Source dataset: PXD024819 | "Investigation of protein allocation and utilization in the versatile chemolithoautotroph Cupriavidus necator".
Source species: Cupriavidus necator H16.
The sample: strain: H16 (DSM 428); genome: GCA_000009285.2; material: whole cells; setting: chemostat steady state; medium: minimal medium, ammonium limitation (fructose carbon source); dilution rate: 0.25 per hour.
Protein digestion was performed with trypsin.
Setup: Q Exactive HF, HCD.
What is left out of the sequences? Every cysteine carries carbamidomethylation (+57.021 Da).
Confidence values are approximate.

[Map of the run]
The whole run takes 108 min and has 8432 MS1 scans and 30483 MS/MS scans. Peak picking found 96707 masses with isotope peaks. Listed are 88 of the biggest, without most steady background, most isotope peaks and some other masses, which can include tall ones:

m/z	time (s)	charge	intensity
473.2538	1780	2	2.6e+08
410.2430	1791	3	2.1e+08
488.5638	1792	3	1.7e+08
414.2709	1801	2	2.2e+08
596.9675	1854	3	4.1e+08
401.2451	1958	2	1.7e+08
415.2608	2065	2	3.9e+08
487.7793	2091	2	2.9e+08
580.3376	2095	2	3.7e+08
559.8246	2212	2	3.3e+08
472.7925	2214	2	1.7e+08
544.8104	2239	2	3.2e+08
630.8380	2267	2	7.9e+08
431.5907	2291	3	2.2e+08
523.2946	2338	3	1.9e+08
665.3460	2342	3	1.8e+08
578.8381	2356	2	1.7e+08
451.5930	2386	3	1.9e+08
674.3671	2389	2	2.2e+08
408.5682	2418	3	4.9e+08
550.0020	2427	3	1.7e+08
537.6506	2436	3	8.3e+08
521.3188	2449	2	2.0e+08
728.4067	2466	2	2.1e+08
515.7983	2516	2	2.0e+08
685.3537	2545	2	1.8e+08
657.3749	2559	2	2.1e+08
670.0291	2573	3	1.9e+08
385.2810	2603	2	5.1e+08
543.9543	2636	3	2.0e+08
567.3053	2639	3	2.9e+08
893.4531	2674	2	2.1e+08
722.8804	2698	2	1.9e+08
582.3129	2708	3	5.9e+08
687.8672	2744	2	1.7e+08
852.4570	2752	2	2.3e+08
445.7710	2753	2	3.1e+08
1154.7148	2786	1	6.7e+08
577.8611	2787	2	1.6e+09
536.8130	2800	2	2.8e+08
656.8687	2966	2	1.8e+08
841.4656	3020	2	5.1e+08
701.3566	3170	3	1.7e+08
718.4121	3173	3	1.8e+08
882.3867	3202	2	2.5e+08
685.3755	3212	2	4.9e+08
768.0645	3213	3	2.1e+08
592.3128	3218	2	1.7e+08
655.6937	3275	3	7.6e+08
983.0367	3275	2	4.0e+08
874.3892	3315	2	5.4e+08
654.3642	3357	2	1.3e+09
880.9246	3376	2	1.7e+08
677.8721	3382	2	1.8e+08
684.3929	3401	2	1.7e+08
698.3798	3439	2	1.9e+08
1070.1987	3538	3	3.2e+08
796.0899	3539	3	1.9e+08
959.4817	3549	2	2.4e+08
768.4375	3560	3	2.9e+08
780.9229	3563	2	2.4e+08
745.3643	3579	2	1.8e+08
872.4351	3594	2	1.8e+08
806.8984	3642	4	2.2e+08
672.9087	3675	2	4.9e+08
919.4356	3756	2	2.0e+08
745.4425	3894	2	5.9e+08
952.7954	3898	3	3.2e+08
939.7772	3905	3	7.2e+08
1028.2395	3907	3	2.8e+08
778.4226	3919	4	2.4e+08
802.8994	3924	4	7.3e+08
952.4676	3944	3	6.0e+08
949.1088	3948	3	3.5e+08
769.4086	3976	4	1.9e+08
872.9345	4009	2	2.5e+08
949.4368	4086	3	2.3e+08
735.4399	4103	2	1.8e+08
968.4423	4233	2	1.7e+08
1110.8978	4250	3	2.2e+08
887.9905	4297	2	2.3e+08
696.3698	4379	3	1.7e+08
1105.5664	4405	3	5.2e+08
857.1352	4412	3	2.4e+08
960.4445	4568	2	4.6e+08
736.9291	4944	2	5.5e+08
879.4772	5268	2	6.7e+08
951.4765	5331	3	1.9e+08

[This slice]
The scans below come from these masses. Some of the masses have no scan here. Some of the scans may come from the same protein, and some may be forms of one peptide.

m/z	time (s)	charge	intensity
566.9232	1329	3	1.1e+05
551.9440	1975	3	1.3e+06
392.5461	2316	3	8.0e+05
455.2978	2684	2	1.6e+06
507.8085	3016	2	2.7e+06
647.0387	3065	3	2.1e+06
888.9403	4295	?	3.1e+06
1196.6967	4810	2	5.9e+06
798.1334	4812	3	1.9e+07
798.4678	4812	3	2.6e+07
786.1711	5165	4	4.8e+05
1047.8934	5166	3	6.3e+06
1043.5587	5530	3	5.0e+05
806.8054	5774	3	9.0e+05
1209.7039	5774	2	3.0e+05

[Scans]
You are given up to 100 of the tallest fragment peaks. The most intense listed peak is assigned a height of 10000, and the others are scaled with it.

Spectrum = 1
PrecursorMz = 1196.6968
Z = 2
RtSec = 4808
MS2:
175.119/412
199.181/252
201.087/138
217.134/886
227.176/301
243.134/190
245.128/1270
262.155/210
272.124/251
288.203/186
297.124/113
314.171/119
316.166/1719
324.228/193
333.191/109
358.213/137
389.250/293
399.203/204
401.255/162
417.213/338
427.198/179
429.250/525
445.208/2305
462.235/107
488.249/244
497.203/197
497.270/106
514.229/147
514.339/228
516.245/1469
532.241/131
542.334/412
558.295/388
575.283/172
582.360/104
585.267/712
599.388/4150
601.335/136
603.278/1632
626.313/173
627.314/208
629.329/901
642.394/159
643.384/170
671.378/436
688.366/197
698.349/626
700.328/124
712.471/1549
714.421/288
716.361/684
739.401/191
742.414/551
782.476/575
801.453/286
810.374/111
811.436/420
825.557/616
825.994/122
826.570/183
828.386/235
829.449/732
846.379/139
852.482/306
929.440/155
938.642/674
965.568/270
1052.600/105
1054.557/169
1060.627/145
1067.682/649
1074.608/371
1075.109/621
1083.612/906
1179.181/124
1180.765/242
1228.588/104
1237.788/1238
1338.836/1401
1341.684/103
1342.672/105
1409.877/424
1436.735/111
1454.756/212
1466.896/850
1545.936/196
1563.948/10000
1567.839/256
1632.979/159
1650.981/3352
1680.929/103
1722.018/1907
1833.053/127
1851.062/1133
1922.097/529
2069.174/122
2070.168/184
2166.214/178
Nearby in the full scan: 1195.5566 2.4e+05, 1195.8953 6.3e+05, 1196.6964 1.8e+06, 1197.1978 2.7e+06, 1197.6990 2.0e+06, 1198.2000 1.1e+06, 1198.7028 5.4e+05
Match: LLPFAEASPGATGLELLLPLTLR - 0.99
Source protein: Dihydroorotase (pyrX, Q0K7N3)
Fragment ions:
175.119,y1+
199.181,a2+
201.087,int. AE
217.134,int. PF-CO
227.176,b2+
243.134,int. LE
245.128,int. PF
272.124,int. AEA
288.203,y2+
316.166,int. PFA
324.228,b3+
358.213,int. LPF
389.250,y3+
429.250,int. LPFA
445.208,int. PFAE
497.270,int. PGATGL
514.339,a5+
516.245,int. PFAEA
542.334,b5+
582.360,y5-NH3+
599.388,y5+
603.278,int. PFAEAS
643.384,a6+
671.378,b6+
712.471,y6+
714.421,a7+
742.414,b7+
782.476,y15++
801.453,a8+
811.436,b8-H2O+
825.557,y7+
825.994,y16++
829.449,b8+
938.642,y8+
1054.557,b11+
1067.682,y9+
1074.608,y21-H2O++
1075.109,y21-NH3++
1083.612,y21++
1180.765,y10+
1237.788,y11+
1338.836,y12+
1409.877,y13+
1436.735,b15-H2O+
1454.756,b15+
1466.896,y14+
1545.936,y15-H2O+
1563.948,y15+
1567.839,b16+
1632.979,y16-H2O+
1650.981,y16+
1680.929,b17+
1722.018,y17+
1833.053,y18-H2O+
1851.062,y18+
1922.097,y19+
2069.174,y20+
2070.168,y20+ isotope
2166.214,y21+

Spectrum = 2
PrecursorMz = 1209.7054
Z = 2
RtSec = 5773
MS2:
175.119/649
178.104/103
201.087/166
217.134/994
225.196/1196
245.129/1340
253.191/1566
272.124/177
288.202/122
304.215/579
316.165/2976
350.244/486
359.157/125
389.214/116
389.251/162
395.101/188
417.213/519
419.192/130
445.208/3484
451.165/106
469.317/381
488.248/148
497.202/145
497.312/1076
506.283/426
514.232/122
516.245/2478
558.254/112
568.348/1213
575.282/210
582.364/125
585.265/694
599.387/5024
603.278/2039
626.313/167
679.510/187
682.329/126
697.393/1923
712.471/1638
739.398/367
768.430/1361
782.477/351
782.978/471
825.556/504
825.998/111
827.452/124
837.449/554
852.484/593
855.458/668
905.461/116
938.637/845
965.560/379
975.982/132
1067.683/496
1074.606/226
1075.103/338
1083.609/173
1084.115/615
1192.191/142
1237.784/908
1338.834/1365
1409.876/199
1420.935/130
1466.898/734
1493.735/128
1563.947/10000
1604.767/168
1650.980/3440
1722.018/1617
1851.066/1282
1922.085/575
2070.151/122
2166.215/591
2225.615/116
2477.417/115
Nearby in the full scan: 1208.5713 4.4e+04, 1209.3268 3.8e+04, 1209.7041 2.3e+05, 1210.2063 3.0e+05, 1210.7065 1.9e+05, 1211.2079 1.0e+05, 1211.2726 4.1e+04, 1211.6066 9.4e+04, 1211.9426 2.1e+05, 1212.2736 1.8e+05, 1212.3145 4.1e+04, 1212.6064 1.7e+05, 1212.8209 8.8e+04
Relative to scan 1, the neutral mass is about 26.02 Da heavier. Recurring here: scan 1's y15++, y16+, y16++, y17+, y18+, y19+, y21+ and y21++. Moved by the same mass: scan 1's b2+ to 253.191, b3+ to 350.244, b5+ to 568.348, b6+ to 697.393, b7+ to 768.430.
Match: [Delta:H(2)C(2)]-LLPFAEASPGATGLELLLPLTLR - 0.90
Source protein: Dihydroorotase (pyrX, Q0K7N3)
Fragment ions:
175.119,y1+
201.087,int. AE
217.134,int. PF-CO
225.196,a2+
245.129,int. PF
253.191,b2+
272.124,int. AEA
288.202,y2+
316.165,int. PFA
350.244,b3+
359.157,int. AEAS
389.251,y3+
419.192,int. FAEA
445.208,int. PFAE
469.317,a4+
497.312,b4+
516.245,int. PFAEA
568.348,b5+
582.364,y5-NH3+
599.387,y5+
603.278,int. PFAEAS
697.393,b6+
712.471,y6+
768.430,b7+
782.477,y15++
782.978,y15++ isotope
825.556,y7+
825.998,y16++
837.449,b8-H2O+
855.458,b8+
938.637,y8+
1067.683,y9+
1074.606,y21-H2O++
1075.103,y21-NH3++
1083.609,y21++
1237.784,y11+
1338.834,y12+
1409.876,y13+
1466.898,y14+
1563.947,y15+
1650.980,y16+
1722.018,y17+
1851.066,y18+
1922.085,y19+
2166.215,y21+

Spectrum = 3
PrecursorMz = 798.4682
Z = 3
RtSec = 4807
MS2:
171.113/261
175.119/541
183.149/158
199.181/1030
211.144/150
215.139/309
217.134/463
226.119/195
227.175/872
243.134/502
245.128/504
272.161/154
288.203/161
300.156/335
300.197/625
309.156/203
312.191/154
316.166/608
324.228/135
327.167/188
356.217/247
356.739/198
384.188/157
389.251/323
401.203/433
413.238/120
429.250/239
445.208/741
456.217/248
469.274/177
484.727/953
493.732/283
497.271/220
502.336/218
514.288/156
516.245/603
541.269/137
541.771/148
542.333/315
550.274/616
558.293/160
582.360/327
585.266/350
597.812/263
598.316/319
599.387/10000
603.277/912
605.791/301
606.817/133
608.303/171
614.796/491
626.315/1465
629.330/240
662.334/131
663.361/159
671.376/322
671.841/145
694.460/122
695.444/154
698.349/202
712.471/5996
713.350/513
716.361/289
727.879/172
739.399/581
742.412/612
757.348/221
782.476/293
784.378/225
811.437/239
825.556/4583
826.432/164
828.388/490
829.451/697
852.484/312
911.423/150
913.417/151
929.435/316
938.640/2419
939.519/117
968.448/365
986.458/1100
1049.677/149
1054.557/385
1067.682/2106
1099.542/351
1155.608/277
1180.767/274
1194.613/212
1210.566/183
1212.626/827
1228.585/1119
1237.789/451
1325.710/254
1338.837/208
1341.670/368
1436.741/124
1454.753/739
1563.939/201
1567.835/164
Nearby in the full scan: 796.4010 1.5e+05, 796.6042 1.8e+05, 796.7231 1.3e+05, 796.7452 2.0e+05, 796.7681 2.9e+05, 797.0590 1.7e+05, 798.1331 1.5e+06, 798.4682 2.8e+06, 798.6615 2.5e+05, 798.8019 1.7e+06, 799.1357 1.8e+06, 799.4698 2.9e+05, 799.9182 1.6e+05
Match: LLPFAEASPGATGLELLLPLTLR via the M+1 peak - 0.99
Source protein: Dihydroorotase (pyrX, Q0K7N3)
Fragment ions:
171.113,int. GL
175.119,y1+
183.149,int. LP-CO
199.181,a2+
211.144,int. LP
215.139,int. LT
217.134,int. PF-CO
226.119,int. PGA
227.175,b2+
243.134,int. LE
245.128,int. PF
272.161,int. TGL
288.203,y2+
300.156,int. GLE
300.197,y5++
312.191,int. PLT
316.166,int. PFA
324.228,b3+
327.167,int. PGAT
356.217,int. LEL
356.739,y6++
384.188,int. PGATG
389.251,y3+
401.203,int. TGLE
413.238,int. GLEL
429.250,int. LPFA
445.208,int. PFAE
497.271,int. PGATGL
502.336,y4+
516.245,int. PFAEA
542.333,b5+
582.360,y5-NH3+
599.387,y5+
603.277,int. PFAEAS
671.376,b6+
694.460,y6-H2O+
695.444,y6-NH3+
712.471,y6+
742.412,b7+
782.476,y15++
811.437,b8-H2O+
825.556,y7+
829.451,b8+
938.640,y8+
1049.677,y9-H2O+
1054.557,b11+
1067.682,y9+
1155.608,b12+
1180.767,y10+
1194.613,b13-H2O+
1212.626,b13+
1237.789,y11+
1325.710,b14+
1338.837,y12+
1436.741,b15-H2O+
1454.753,b15+
1563.939,y15+
1567.835,b16+

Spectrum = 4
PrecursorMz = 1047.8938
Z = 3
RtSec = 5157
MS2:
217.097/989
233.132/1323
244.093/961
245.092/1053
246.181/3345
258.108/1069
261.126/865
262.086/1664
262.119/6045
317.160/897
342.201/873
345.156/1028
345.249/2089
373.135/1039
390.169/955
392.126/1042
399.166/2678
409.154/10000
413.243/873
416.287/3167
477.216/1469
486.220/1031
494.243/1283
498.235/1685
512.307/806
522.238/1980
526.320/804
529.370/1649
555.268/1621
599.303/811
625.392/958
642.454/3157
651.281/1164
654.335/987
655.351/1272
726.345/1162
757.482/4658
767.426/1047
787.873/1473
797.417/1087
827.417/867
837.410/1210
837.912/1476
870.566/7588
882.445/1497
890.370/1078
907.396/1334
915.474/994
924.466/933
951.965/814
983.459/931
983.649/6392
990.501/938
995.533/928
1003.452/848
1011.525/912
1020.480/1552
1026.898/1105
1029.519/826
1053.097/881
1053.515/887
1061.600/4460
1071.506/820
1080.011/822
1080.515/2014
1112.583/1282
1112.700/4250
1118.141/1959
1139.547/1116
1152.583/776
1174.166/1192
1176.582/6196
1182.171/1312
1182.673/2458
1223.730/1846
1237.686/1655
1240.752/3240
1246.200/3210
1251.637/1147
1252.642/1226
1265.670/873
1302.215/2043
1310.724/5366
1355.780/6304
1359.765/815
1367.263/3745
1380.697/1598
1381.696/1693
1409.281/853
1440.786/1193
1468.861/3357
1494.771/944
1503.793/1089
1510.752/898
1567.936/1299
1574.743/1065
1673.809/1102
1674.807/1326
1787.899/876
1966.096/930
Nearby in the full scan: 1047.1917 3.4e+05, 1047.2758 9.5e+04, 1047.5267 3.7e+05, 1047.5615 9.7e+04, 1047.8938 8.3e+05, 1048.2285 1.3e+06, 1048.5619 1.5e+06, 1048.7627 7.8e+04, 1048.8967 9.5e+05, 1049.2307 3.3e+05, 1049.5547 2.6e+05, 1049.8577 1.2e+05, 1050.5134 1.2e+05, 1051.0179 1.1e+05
Match: FNM[Oxidation]IEQQIRPWDVLDQEILDLLAVVK - 0.99
Source protein: Protein-L-isoaspartate O-methyltransferase (pcm, Q0K7R8)
Fragment ions:
233.132,int. M[Oxidation]I-CO
244.093,int. DQ
245.092,b2-NH3+
246.181,y2+
258.108,int. EQ
261.126,int. M[Oxidation]I
262.086,int. NM[Oxidation]
262.119,b2+
342.201,int. ILD
345.156,b3-CH4SO+
345.249,y3+
373.135,int. DQE
390.169,int. M[Oxidation]IE
392.126,b3-NH3+
399.166,int. PWD
409.154,b3+
416.287,y4+
486.220,int. LDQE
494.243,a4+
498.235,int. PWDV
522.238,b4+
529.370,y5+
555.268,int. RPWD
642.454,y6+
651.281,b5+
726.345,int. PWDVLD
757.482,y7+
787.873,b12++
837.410,b13++
837.912,b13++ isotope
870.566,y8+
890.370,b7-NH3+
907.396,b7+
983.649,y9+
1003.452,b8-NH3+
1020.480,b8+
1061.600,y18++
1071.506,b17-NH3++
1080.011,b17++
1080.515,b17++ isotope
1112.583,b9-CH4SO+
1112.700,y10+
1118.141,y19++
1176.582,b9+
1182.171,y20++
1182.673,y20++ isotope
1223.730,y11-NH3+
1237.686,y21-NH3++
1240.752,y11+
1246.200,y21++
1302.215,y22-NH3++
1310.724,y22++
1355.780,y12+
1367.263,y23++
1440.786,y24++
1468.861,y13+
1510.752,b12-CH4SO+
1567.936,y14+
1574.743,b12+
1673.809,b13+
1674.807,b13+ isotope
1966.096,y17+

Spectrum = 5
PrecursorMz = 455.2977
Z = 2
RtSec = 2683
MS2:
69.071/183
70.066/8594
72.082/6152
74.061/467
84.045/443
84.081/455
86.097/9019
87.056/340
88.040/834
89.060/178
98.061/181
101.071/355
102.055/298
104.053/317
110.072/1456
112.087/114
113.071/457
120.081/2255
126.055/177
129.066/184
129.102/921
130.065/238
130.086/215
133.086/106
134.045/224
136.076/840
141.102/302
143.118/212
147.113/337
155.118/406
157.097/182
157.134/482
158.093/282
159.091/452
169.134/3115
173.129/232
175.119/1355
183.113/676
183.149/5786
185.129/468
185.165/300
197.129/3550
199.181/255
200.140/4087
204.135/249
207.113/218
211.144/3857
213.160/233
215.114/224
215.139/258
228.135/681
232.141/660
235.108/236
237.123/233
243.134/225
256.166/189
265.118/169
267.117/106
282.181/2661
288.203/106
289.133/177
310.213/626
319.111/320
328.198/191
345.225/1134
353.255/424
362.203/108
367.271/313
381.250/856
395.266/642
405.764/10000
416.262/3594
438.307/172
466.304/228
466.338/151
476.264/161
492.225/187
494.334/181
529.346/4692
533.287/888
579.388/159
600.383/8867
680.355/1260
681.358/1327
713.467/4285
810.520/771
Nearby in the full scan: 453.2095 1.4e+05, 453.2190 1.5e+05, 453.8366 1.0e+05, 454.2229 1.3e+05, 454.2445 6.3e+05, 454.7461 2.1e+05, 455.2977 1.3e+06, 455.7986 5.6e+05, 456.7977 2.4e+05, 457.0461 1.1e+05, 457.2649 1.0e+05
Match: VPLALALGR - 0.99
Source protein: Dihydroorotase (pyrX, Q0K7N3)
Fragment ions:
70.066,immonium P
72.082,immonium V
86.097,immonium L/I
112.087,immonium R-NH3
157.134,int. LA-CO
158.093,y1-NH3+
169.134,a2+
175.119,y1+
183.149,int. PL-CO
185.129,int. LA
197.129,b2+
211.144,int. PL
215.114,y2-NH3+
232.141,y2+
256.166,int. ALA
282.181,int. PLA
310.213,b3+
328.198,y3-NH3+
345.225,y3+
353.255,a4+
381.250,b4+
395.266,int. PLAL
405.764,y8++
416.262,y4+
466.304,int. PLALA
466.338,a5+
494.334,b5+
529.346,y5+
579.388,int. PLALAL
600.383,y6+
713.467,y7+
810.520,y8+

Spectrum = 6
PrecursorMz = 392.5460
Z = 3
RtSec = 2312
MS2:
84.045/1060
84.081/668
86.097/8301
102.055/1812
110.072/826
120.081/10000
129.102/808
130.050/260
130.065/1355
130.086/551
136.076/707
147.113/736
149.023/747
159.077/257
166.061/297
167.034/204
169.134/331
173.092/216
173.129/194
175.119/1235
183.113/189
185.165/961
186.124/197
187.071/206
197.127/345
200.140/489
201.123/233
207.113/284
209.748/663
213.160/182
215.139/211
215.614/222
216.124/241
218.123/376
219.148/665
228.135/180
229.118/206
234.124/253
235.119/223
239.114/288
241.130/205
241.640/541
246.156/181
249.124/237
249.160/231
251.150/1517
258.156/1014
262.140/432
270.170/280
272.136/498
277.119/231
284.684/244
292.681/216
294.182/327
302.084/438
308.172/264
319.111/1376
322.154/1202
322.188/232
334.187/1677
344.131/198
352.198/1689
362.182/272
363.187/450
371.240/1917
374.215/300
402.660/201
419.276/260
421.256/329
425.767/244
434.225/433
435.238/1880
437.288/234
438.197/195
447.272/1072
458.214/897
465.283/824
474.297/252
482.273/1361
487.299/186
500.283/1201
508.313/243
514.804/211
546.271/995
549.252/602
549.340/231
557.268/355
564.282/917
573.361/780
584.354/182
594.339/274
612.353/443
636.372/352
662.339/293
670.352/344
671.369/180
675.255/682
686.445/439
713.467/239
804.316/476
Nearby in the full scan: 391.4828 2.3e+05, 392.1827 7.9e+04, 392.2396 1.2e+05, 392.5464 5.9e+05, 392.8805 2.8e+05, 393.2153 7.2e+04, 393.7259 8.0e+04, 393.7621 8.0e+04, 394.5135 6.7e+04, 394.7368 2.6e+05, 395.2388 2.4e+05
Match: LHTIFELM[Oxidation]R - 0.99
Source protein: Dihydroorotase (pyrX, Q0K7N3)
Fragment ions:
84.045,immonium E-H2O
86.097,immonium L/I
102.055,immonium E
110.072,immonium H
120.081,immonium F
175.119,y1+
186.124,y3-CH4SO++
197.127,int. TI-H2O
215.139,int. TI
218.123,y3++
239.114,int. HT
249.124,int. FE-CO
251.150,b2+
258.156,y2-CH4SO+
277.119,int. FE
322.154,y2+
334.187,b3-H2O+
352.198,b3+
371.240,y3-CH4SO+
435.238,y3+
437.288,a4+
447.272,b4-H2O+
465.283,b4+
500.283,y4-CH4SO+
546.271,y4-H2O+
564.282,y4+
584.354,a5+
594.339,b5-H2O+
612.353,b5+

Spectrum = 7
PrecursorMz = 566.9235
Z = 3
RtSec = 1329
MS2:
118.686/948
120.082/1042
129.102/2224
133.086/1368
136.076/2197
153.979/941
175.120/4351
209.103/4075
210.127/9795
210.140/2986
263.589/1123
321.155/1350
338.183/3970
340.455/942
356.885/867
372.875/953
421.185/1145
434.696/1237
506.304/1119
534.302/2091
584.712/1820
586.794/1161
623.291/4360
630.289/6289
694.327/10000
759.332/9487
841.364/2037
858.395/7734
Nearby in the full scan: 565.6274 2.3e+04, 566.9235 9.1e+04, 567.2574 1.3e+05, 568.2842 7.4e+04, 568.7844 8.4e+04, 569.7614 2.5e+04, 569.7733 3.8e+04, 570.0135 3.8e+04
Match: AHASAAGGAM[Oxidation]VEYEYR - 0.99
Source protein: Aromatic ring-hydroxylating dioxygenase subunit alpha (H16_A0063, Q0KFK6)
Fragment ions:
136.076,immonium Y
175.120,y1+
209.103,b2+
321.155,y2-NH3+
338.183,y2+
421.185,b10++
623.291,b8+
630.289,y4+
694.327,b9+
759.332,y5+
841.364,b10+
858.395,y6+

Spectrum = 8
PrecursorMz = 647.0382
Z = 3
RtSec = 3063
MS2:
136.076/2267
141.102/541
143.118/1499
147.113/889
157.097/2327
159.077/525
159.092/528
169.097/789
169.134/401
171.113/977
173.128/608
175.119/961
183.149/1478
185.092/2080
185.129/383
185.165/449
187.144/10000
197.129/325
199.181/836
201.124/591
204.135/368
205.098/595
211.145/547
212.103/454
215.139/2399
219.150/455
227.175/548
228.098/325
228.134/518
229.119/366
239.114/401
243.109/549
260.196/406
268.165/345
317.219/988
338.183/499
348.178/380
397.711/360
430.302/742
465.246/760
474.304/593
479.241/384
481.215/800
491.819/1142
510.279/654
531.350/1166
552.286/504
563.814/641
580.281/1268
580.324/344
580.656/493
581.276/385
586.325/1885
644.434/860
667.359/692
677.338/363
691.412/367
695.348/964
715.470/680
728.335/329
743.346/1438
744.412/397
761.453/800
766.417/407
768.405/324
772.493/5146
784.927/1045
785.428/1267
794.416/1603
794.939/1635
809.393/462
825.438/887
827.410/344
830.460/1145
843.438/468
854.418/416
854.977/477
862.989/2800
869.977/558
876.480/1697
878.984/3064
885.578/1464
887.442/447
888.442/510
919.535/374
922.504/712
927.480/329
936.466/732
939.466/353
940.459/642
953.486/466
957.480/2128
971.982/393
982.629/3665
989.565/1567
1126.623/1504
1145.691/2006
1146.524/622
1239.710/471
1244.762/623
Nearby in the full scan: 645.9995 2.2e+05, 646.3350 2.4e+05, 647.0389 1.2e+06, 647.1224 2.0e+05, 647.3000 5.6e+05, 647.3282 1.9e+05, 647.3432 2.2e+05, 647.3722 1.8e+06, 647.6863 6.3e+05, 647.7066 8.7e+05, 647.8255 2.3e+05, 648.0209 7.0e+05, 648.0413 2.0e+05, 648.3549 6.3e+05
Match: TLNQTHVYPLGALTLGLK - 0.99
Source protein: Dihydroorotase (pyrX, Q0K7N3)
Fragment ions:
136.076,immonium Y
143.118,int. LG-CO
147.113,y1+
171.113,int. LG
183.149,int. PL-CO
185.129,int. AL
187.144,a2+
197.129,b2-H2O+
211.145,int. PL
215.139,b2+
228.134,int. LN
239.114,int. TH
243.109,int. NQ
260.196,y2+
268.165,int. PLG
317.219,y3+
338.183,int. THV
348.178,b6++
397.711,b7++
430.302,y4+
479.241,b8++
481.215,int. NQTH
491.819,y10++
531.350,y5+
644.434,y6+
677.338,b6-H2O+
691.412,y13++
695.348,b6+
715.470,y7+
766.417,a7+
772.493,y8+
794.416,b7+
862.989,y16++
885.578,y9+
919.535,y17++
939.466,b8-H2O+
940.459,b8-NH3+
957.480,b8+
982.629,y10+
1145.691,y11+
1244.762,y12+

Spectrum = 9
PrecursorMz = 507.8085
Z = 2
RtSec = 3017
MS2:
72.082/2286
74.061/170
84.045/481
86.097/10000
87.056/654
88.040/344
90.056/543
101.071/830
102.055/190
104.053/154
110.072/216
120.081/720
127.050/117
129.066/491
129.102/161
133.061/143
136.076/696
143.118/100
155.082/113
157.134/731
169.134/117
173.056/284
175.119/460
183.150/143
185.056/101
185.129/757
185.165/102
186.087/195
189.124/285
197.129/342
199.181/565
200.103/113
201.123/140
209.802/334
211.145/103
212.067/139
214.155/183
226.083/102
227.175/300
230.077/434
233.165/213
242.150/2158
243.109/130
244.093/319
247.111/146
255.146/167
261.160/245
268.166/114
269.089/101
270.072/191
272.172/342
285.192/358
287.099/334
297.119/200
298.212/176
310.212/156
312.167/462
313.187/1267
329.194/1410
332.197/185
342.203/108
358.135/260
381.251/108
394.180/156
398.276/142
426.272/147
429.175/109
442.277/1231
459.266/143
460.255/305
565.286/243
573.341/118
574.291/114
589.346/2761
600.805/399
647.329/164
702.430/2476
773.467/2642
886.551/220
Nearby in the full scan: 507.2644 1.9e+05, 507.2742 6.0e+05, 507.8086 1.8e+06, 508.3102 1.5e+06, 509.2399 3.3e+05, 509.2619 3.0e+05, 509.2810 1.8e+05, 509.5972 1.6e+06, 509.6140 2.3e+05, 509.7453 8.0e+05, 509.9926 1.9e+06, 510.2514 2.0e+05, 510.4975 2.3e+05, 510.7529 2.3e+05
Match: GAIALFIGPR - 0.99
Source protein: Aromatic ring-hydroxylating dioxygenase subunit alpha (H16_A0063, Q0KFK6)
Fragment ions:
86.097,immonium L/I
101.071,a2+
120.081,immonium F
129.066,b2+
155.082,int. GP
157.134,int. AI-CO
175.119,y1+
185.129,int. AI
214.155,a3+
233.165,int. LF-CO
242.150,b3+
255.146,y2-NH3+
261.160,int. LF
268.166,int. IGP
272.172,y2+
285.192,a4+
298.212,int. IAL
312.167,y3-NH3+
313.187,b4+
329.194,y3+
332.197,int. ALF
398.276,a5+
426.272,b5+
442.277,y4+
573.341,b6+
589.346,y5+
702.430,y6+
773.467,y7+
886.551,y8+

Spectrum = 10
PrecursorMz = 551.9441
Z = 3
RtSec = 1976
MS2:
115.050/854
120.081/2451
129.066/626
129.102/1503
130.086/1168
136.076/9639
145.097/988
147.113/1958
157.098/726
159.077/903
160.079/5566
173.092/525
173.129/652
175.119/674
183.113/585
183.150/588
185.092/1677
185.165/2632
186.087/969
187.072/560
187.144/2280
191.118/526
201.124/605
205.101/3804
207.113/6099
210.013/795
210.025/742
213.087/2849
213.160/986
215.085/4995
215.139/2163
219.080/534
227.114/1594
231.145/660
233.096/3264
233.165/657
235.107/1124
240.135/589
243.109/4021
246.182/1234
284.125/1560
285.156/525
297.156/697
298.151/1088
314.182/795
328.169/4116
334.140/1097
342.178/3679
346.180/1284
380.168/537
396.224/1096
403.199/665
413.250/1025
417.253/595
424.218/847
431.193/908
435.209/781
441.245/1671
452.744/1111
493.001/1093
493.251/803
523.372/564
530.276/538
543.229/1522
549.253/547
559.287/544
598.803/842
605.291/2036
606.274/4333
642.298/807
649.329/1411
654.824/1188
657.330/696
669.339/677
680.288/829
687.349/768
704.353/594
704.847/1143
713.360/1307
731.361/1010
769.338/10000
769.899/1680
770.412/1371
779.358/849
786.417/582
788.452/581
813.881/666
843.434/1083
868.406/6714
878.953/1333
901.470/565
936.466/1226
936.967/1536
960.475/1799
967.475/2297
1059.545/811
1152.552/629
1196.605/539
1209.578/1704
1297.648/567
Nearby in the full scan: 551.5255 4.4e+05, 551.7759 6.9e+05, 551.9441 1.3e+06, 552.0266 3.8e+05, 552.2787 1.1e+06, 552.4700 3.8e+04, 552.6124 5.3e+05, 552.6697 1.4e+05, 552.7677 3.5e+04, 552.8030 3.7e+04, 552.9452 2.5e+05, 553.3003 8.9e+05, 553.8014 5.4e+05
Match: MTLVGGQVVYGNHAHA - 0.99
Source protein: Dihydroorotase (pyrX, Q0K7N3)
Fragment ions:
136.076,immonium Y
205.101,a2+
215.085,b2-H2O+
227.114,y2+
233.096,b2+
243.109,int. GGQ
285.156,int. GQV
298.151,y3+
328.169,b3-H2O+
342.178,int. VGGQ
346.180,b3+
380.168,int. GNHA
435.209,y4+
549.253,y5+
559.287,b6+
605.291,y12++
606.274,y6+
654.824,y13++
669.339,b7-H2O+
687.349,b7+
769.338,y7+
786.417,b8+
868.406,y8+
967.475,y9+
1152.552,y11+
1209.578,y12+
Probably co-isolated: AYPDAFIQTHVAENRDEVK (4+), giving y1+ 147.113, b2+ 235.107, y2+ 246.182, y8+ 960.475, y9+ 1059.545, y10+ 1196.605, y11+ 1297.648

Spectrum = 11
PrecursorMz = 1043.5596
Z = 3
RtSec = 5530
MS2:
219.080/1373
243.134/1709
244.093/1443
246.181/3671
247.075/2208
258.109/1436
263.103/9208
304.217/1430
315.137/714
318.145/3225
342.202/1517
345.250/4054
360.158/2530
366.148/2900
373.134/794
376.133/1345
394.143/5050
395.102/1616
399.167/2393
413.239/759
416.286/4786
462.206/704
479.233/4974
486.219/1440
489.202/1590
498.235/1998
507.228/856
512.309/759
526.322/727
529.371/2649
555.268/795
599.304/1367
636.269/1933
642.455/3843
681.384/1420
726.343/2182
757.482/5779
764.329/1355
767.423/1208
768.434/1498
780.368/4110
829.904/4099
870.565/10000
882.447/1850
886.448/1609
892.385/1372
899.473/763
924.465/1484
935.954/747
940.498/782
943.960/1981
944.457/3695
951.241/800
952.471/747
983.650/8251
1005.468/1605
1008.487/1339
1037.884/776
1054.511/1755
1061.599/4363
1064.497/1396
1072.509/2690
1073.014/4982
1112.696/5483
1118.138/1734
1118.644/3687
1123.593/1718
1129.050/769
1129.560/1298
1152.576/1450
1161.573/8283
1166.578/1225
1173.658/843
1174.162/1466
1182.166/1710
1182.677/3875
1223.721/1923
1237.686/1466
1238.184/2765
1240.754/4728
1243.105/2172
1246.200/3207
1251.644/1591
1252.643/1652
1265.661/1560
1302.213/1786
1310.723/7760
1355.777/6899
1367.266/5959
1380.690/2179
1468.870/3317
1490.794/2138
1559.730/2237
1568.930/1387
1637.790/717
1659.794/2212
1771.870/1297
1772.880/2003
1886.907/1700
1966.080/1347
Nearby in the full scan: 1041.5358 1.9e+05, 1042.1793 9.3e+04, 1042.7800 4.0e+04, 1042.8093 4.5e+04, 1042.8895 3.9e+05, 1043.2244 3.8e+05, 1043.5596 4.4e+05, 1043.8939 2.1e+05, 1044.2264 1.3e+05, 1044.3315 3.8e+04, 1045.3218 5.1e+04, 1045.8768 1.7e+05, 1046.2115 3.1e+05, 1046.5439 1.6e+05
Match: FN[Deamidated]MIEQQIRPWDVLDQEILDLLAVVK via the M+2 peak - 0.90
Source protein: Protein-L-isoaspartate O-methyltransferase (pcm, Q0K7R8)
Fragment ions:
219.080,int. N[Deamidated]M-CO
243.134,int. IE
244.093,int. DQ
246.181,y2+
247.075,int. N[Deamidated]M
258.109,int. EQ
263.103,b2+
342.202,int. ILD
345.250,y3+
360.158,int. N[Deamidated]MI
366.148,a3+
373.134,int. DQE
376.133,b3-H2O+
394.143,b3+
399.167,int. PWD
413.239,int. DLLA
416.286,y4+
479.233,a4+
486.219,int. LDQE
489.202,int. N[Deamidated]MIE
498.235,int. PWDV
507.228,b4+
529.371,y5+
555.268,int. RPWD
636.269,b5+
642.455,y6+
726.343,int. PWDVLD
757.482,y7+
764.329,b6+
780.368,b12++
829.904,b13++
870.565,y8+
886.448,b14++
892.385,b7+
943.960,b15++
944.457,b15++ isotope
983.650,y9+
1005.468,b8+
1061.599,y18++
1072.509,b17++
1073.014,b17++ isotope
1112.696,y10+
1118.138,y19++
1118.644,y19++ isotope
1129.050,b18++
1129.560,b18++ isotope
1161.573,b9+
1173.658,y20-NH3++
1174.162,y20-NH3++ isotope
1182.166,y20++
1182.677,y20++ isotope
1223.721,y11-NH3+
1237.686,y21-NH3++
1238.184,y21-NH3++ isotope
1240.754,y11+
1243.105,b20++
1246.200,y21++
1302.213,y22-NH3++
1310.723,y22++
1355.777,y12+
1367.266,y23++
1468.870,y13+
1559.730,b12+
1771.870,b14+
1772.880,b14+ isotope
1886.907,b15+
1966.080,y17+

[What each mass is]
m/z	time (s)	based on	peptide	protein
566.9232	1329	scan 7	AHASAAGGAM[Oxidation]VEYEYR	Aromatic ring-hydroxylating dioxygenase subunit alpha (Q0KFK6)
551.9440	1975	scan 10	MTLVGGQVVYGNHAHA	pyrX
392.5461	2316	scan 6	LHTIFELM[Oxidation]R	pyrX
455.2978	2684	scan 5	VPLALALGR	pyrX
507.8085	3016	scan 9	GAIALFIGPR	Aromatic ring-hydroxylating dioxygenase subunit alpha (Q0KFK6)
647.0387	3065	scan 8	TLNQTHVYPLGALTLGLK	pyrX
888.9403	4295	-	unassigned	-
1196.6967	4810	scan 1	LLPFAEASPGATGLELLLPLTLR	pyrX
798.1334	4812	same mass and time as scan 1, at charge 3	LLPFAEASPGATGLELLLPLTLR	pyrX
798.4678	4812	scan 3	LLPFAEASPGATGLELLLPLTLR via the M+1 peak	pyrX
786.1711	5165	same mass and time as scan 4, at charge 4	FNM[Oxidation]IEQQIRPWDVLDQEILDLLAVVK	pcm
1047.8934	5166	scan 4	FNM[Oxidation]IEQQIRPWDVLDQEILDLLAVVK	pcm
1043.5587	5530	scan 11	FN[Deamidated]MIEQQIRPWDVLDQEILDLLAVVK via the M+2 peak	pcm
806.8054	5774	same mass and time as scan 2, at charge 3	[Delta:H(2)C(2)]-LLPFAEASPGATGLELLLPLTLR	pyrX
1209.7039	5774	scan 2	[Delta:H(2)C(2)]-LLPFAEASPGATGLELLLPLTLR	pyrX

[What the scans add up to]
- Scans 1, 2, 3, 5, 6, 8 and 10: 5 peptides of Dihydroorotase (pyrX, Q0K7N3). These scans cover residues 137-154, 236-244, 337-359, 366-374 and 434-449 of its 449 residues.
- Scans 7 and 9: 2 peptides of Aromatic ring-hydroxylating dioxygenase subunit alpha (H16_A0063, Q0KFK6). These scans cover residues 222-237 and 258-267 of its 346 residues.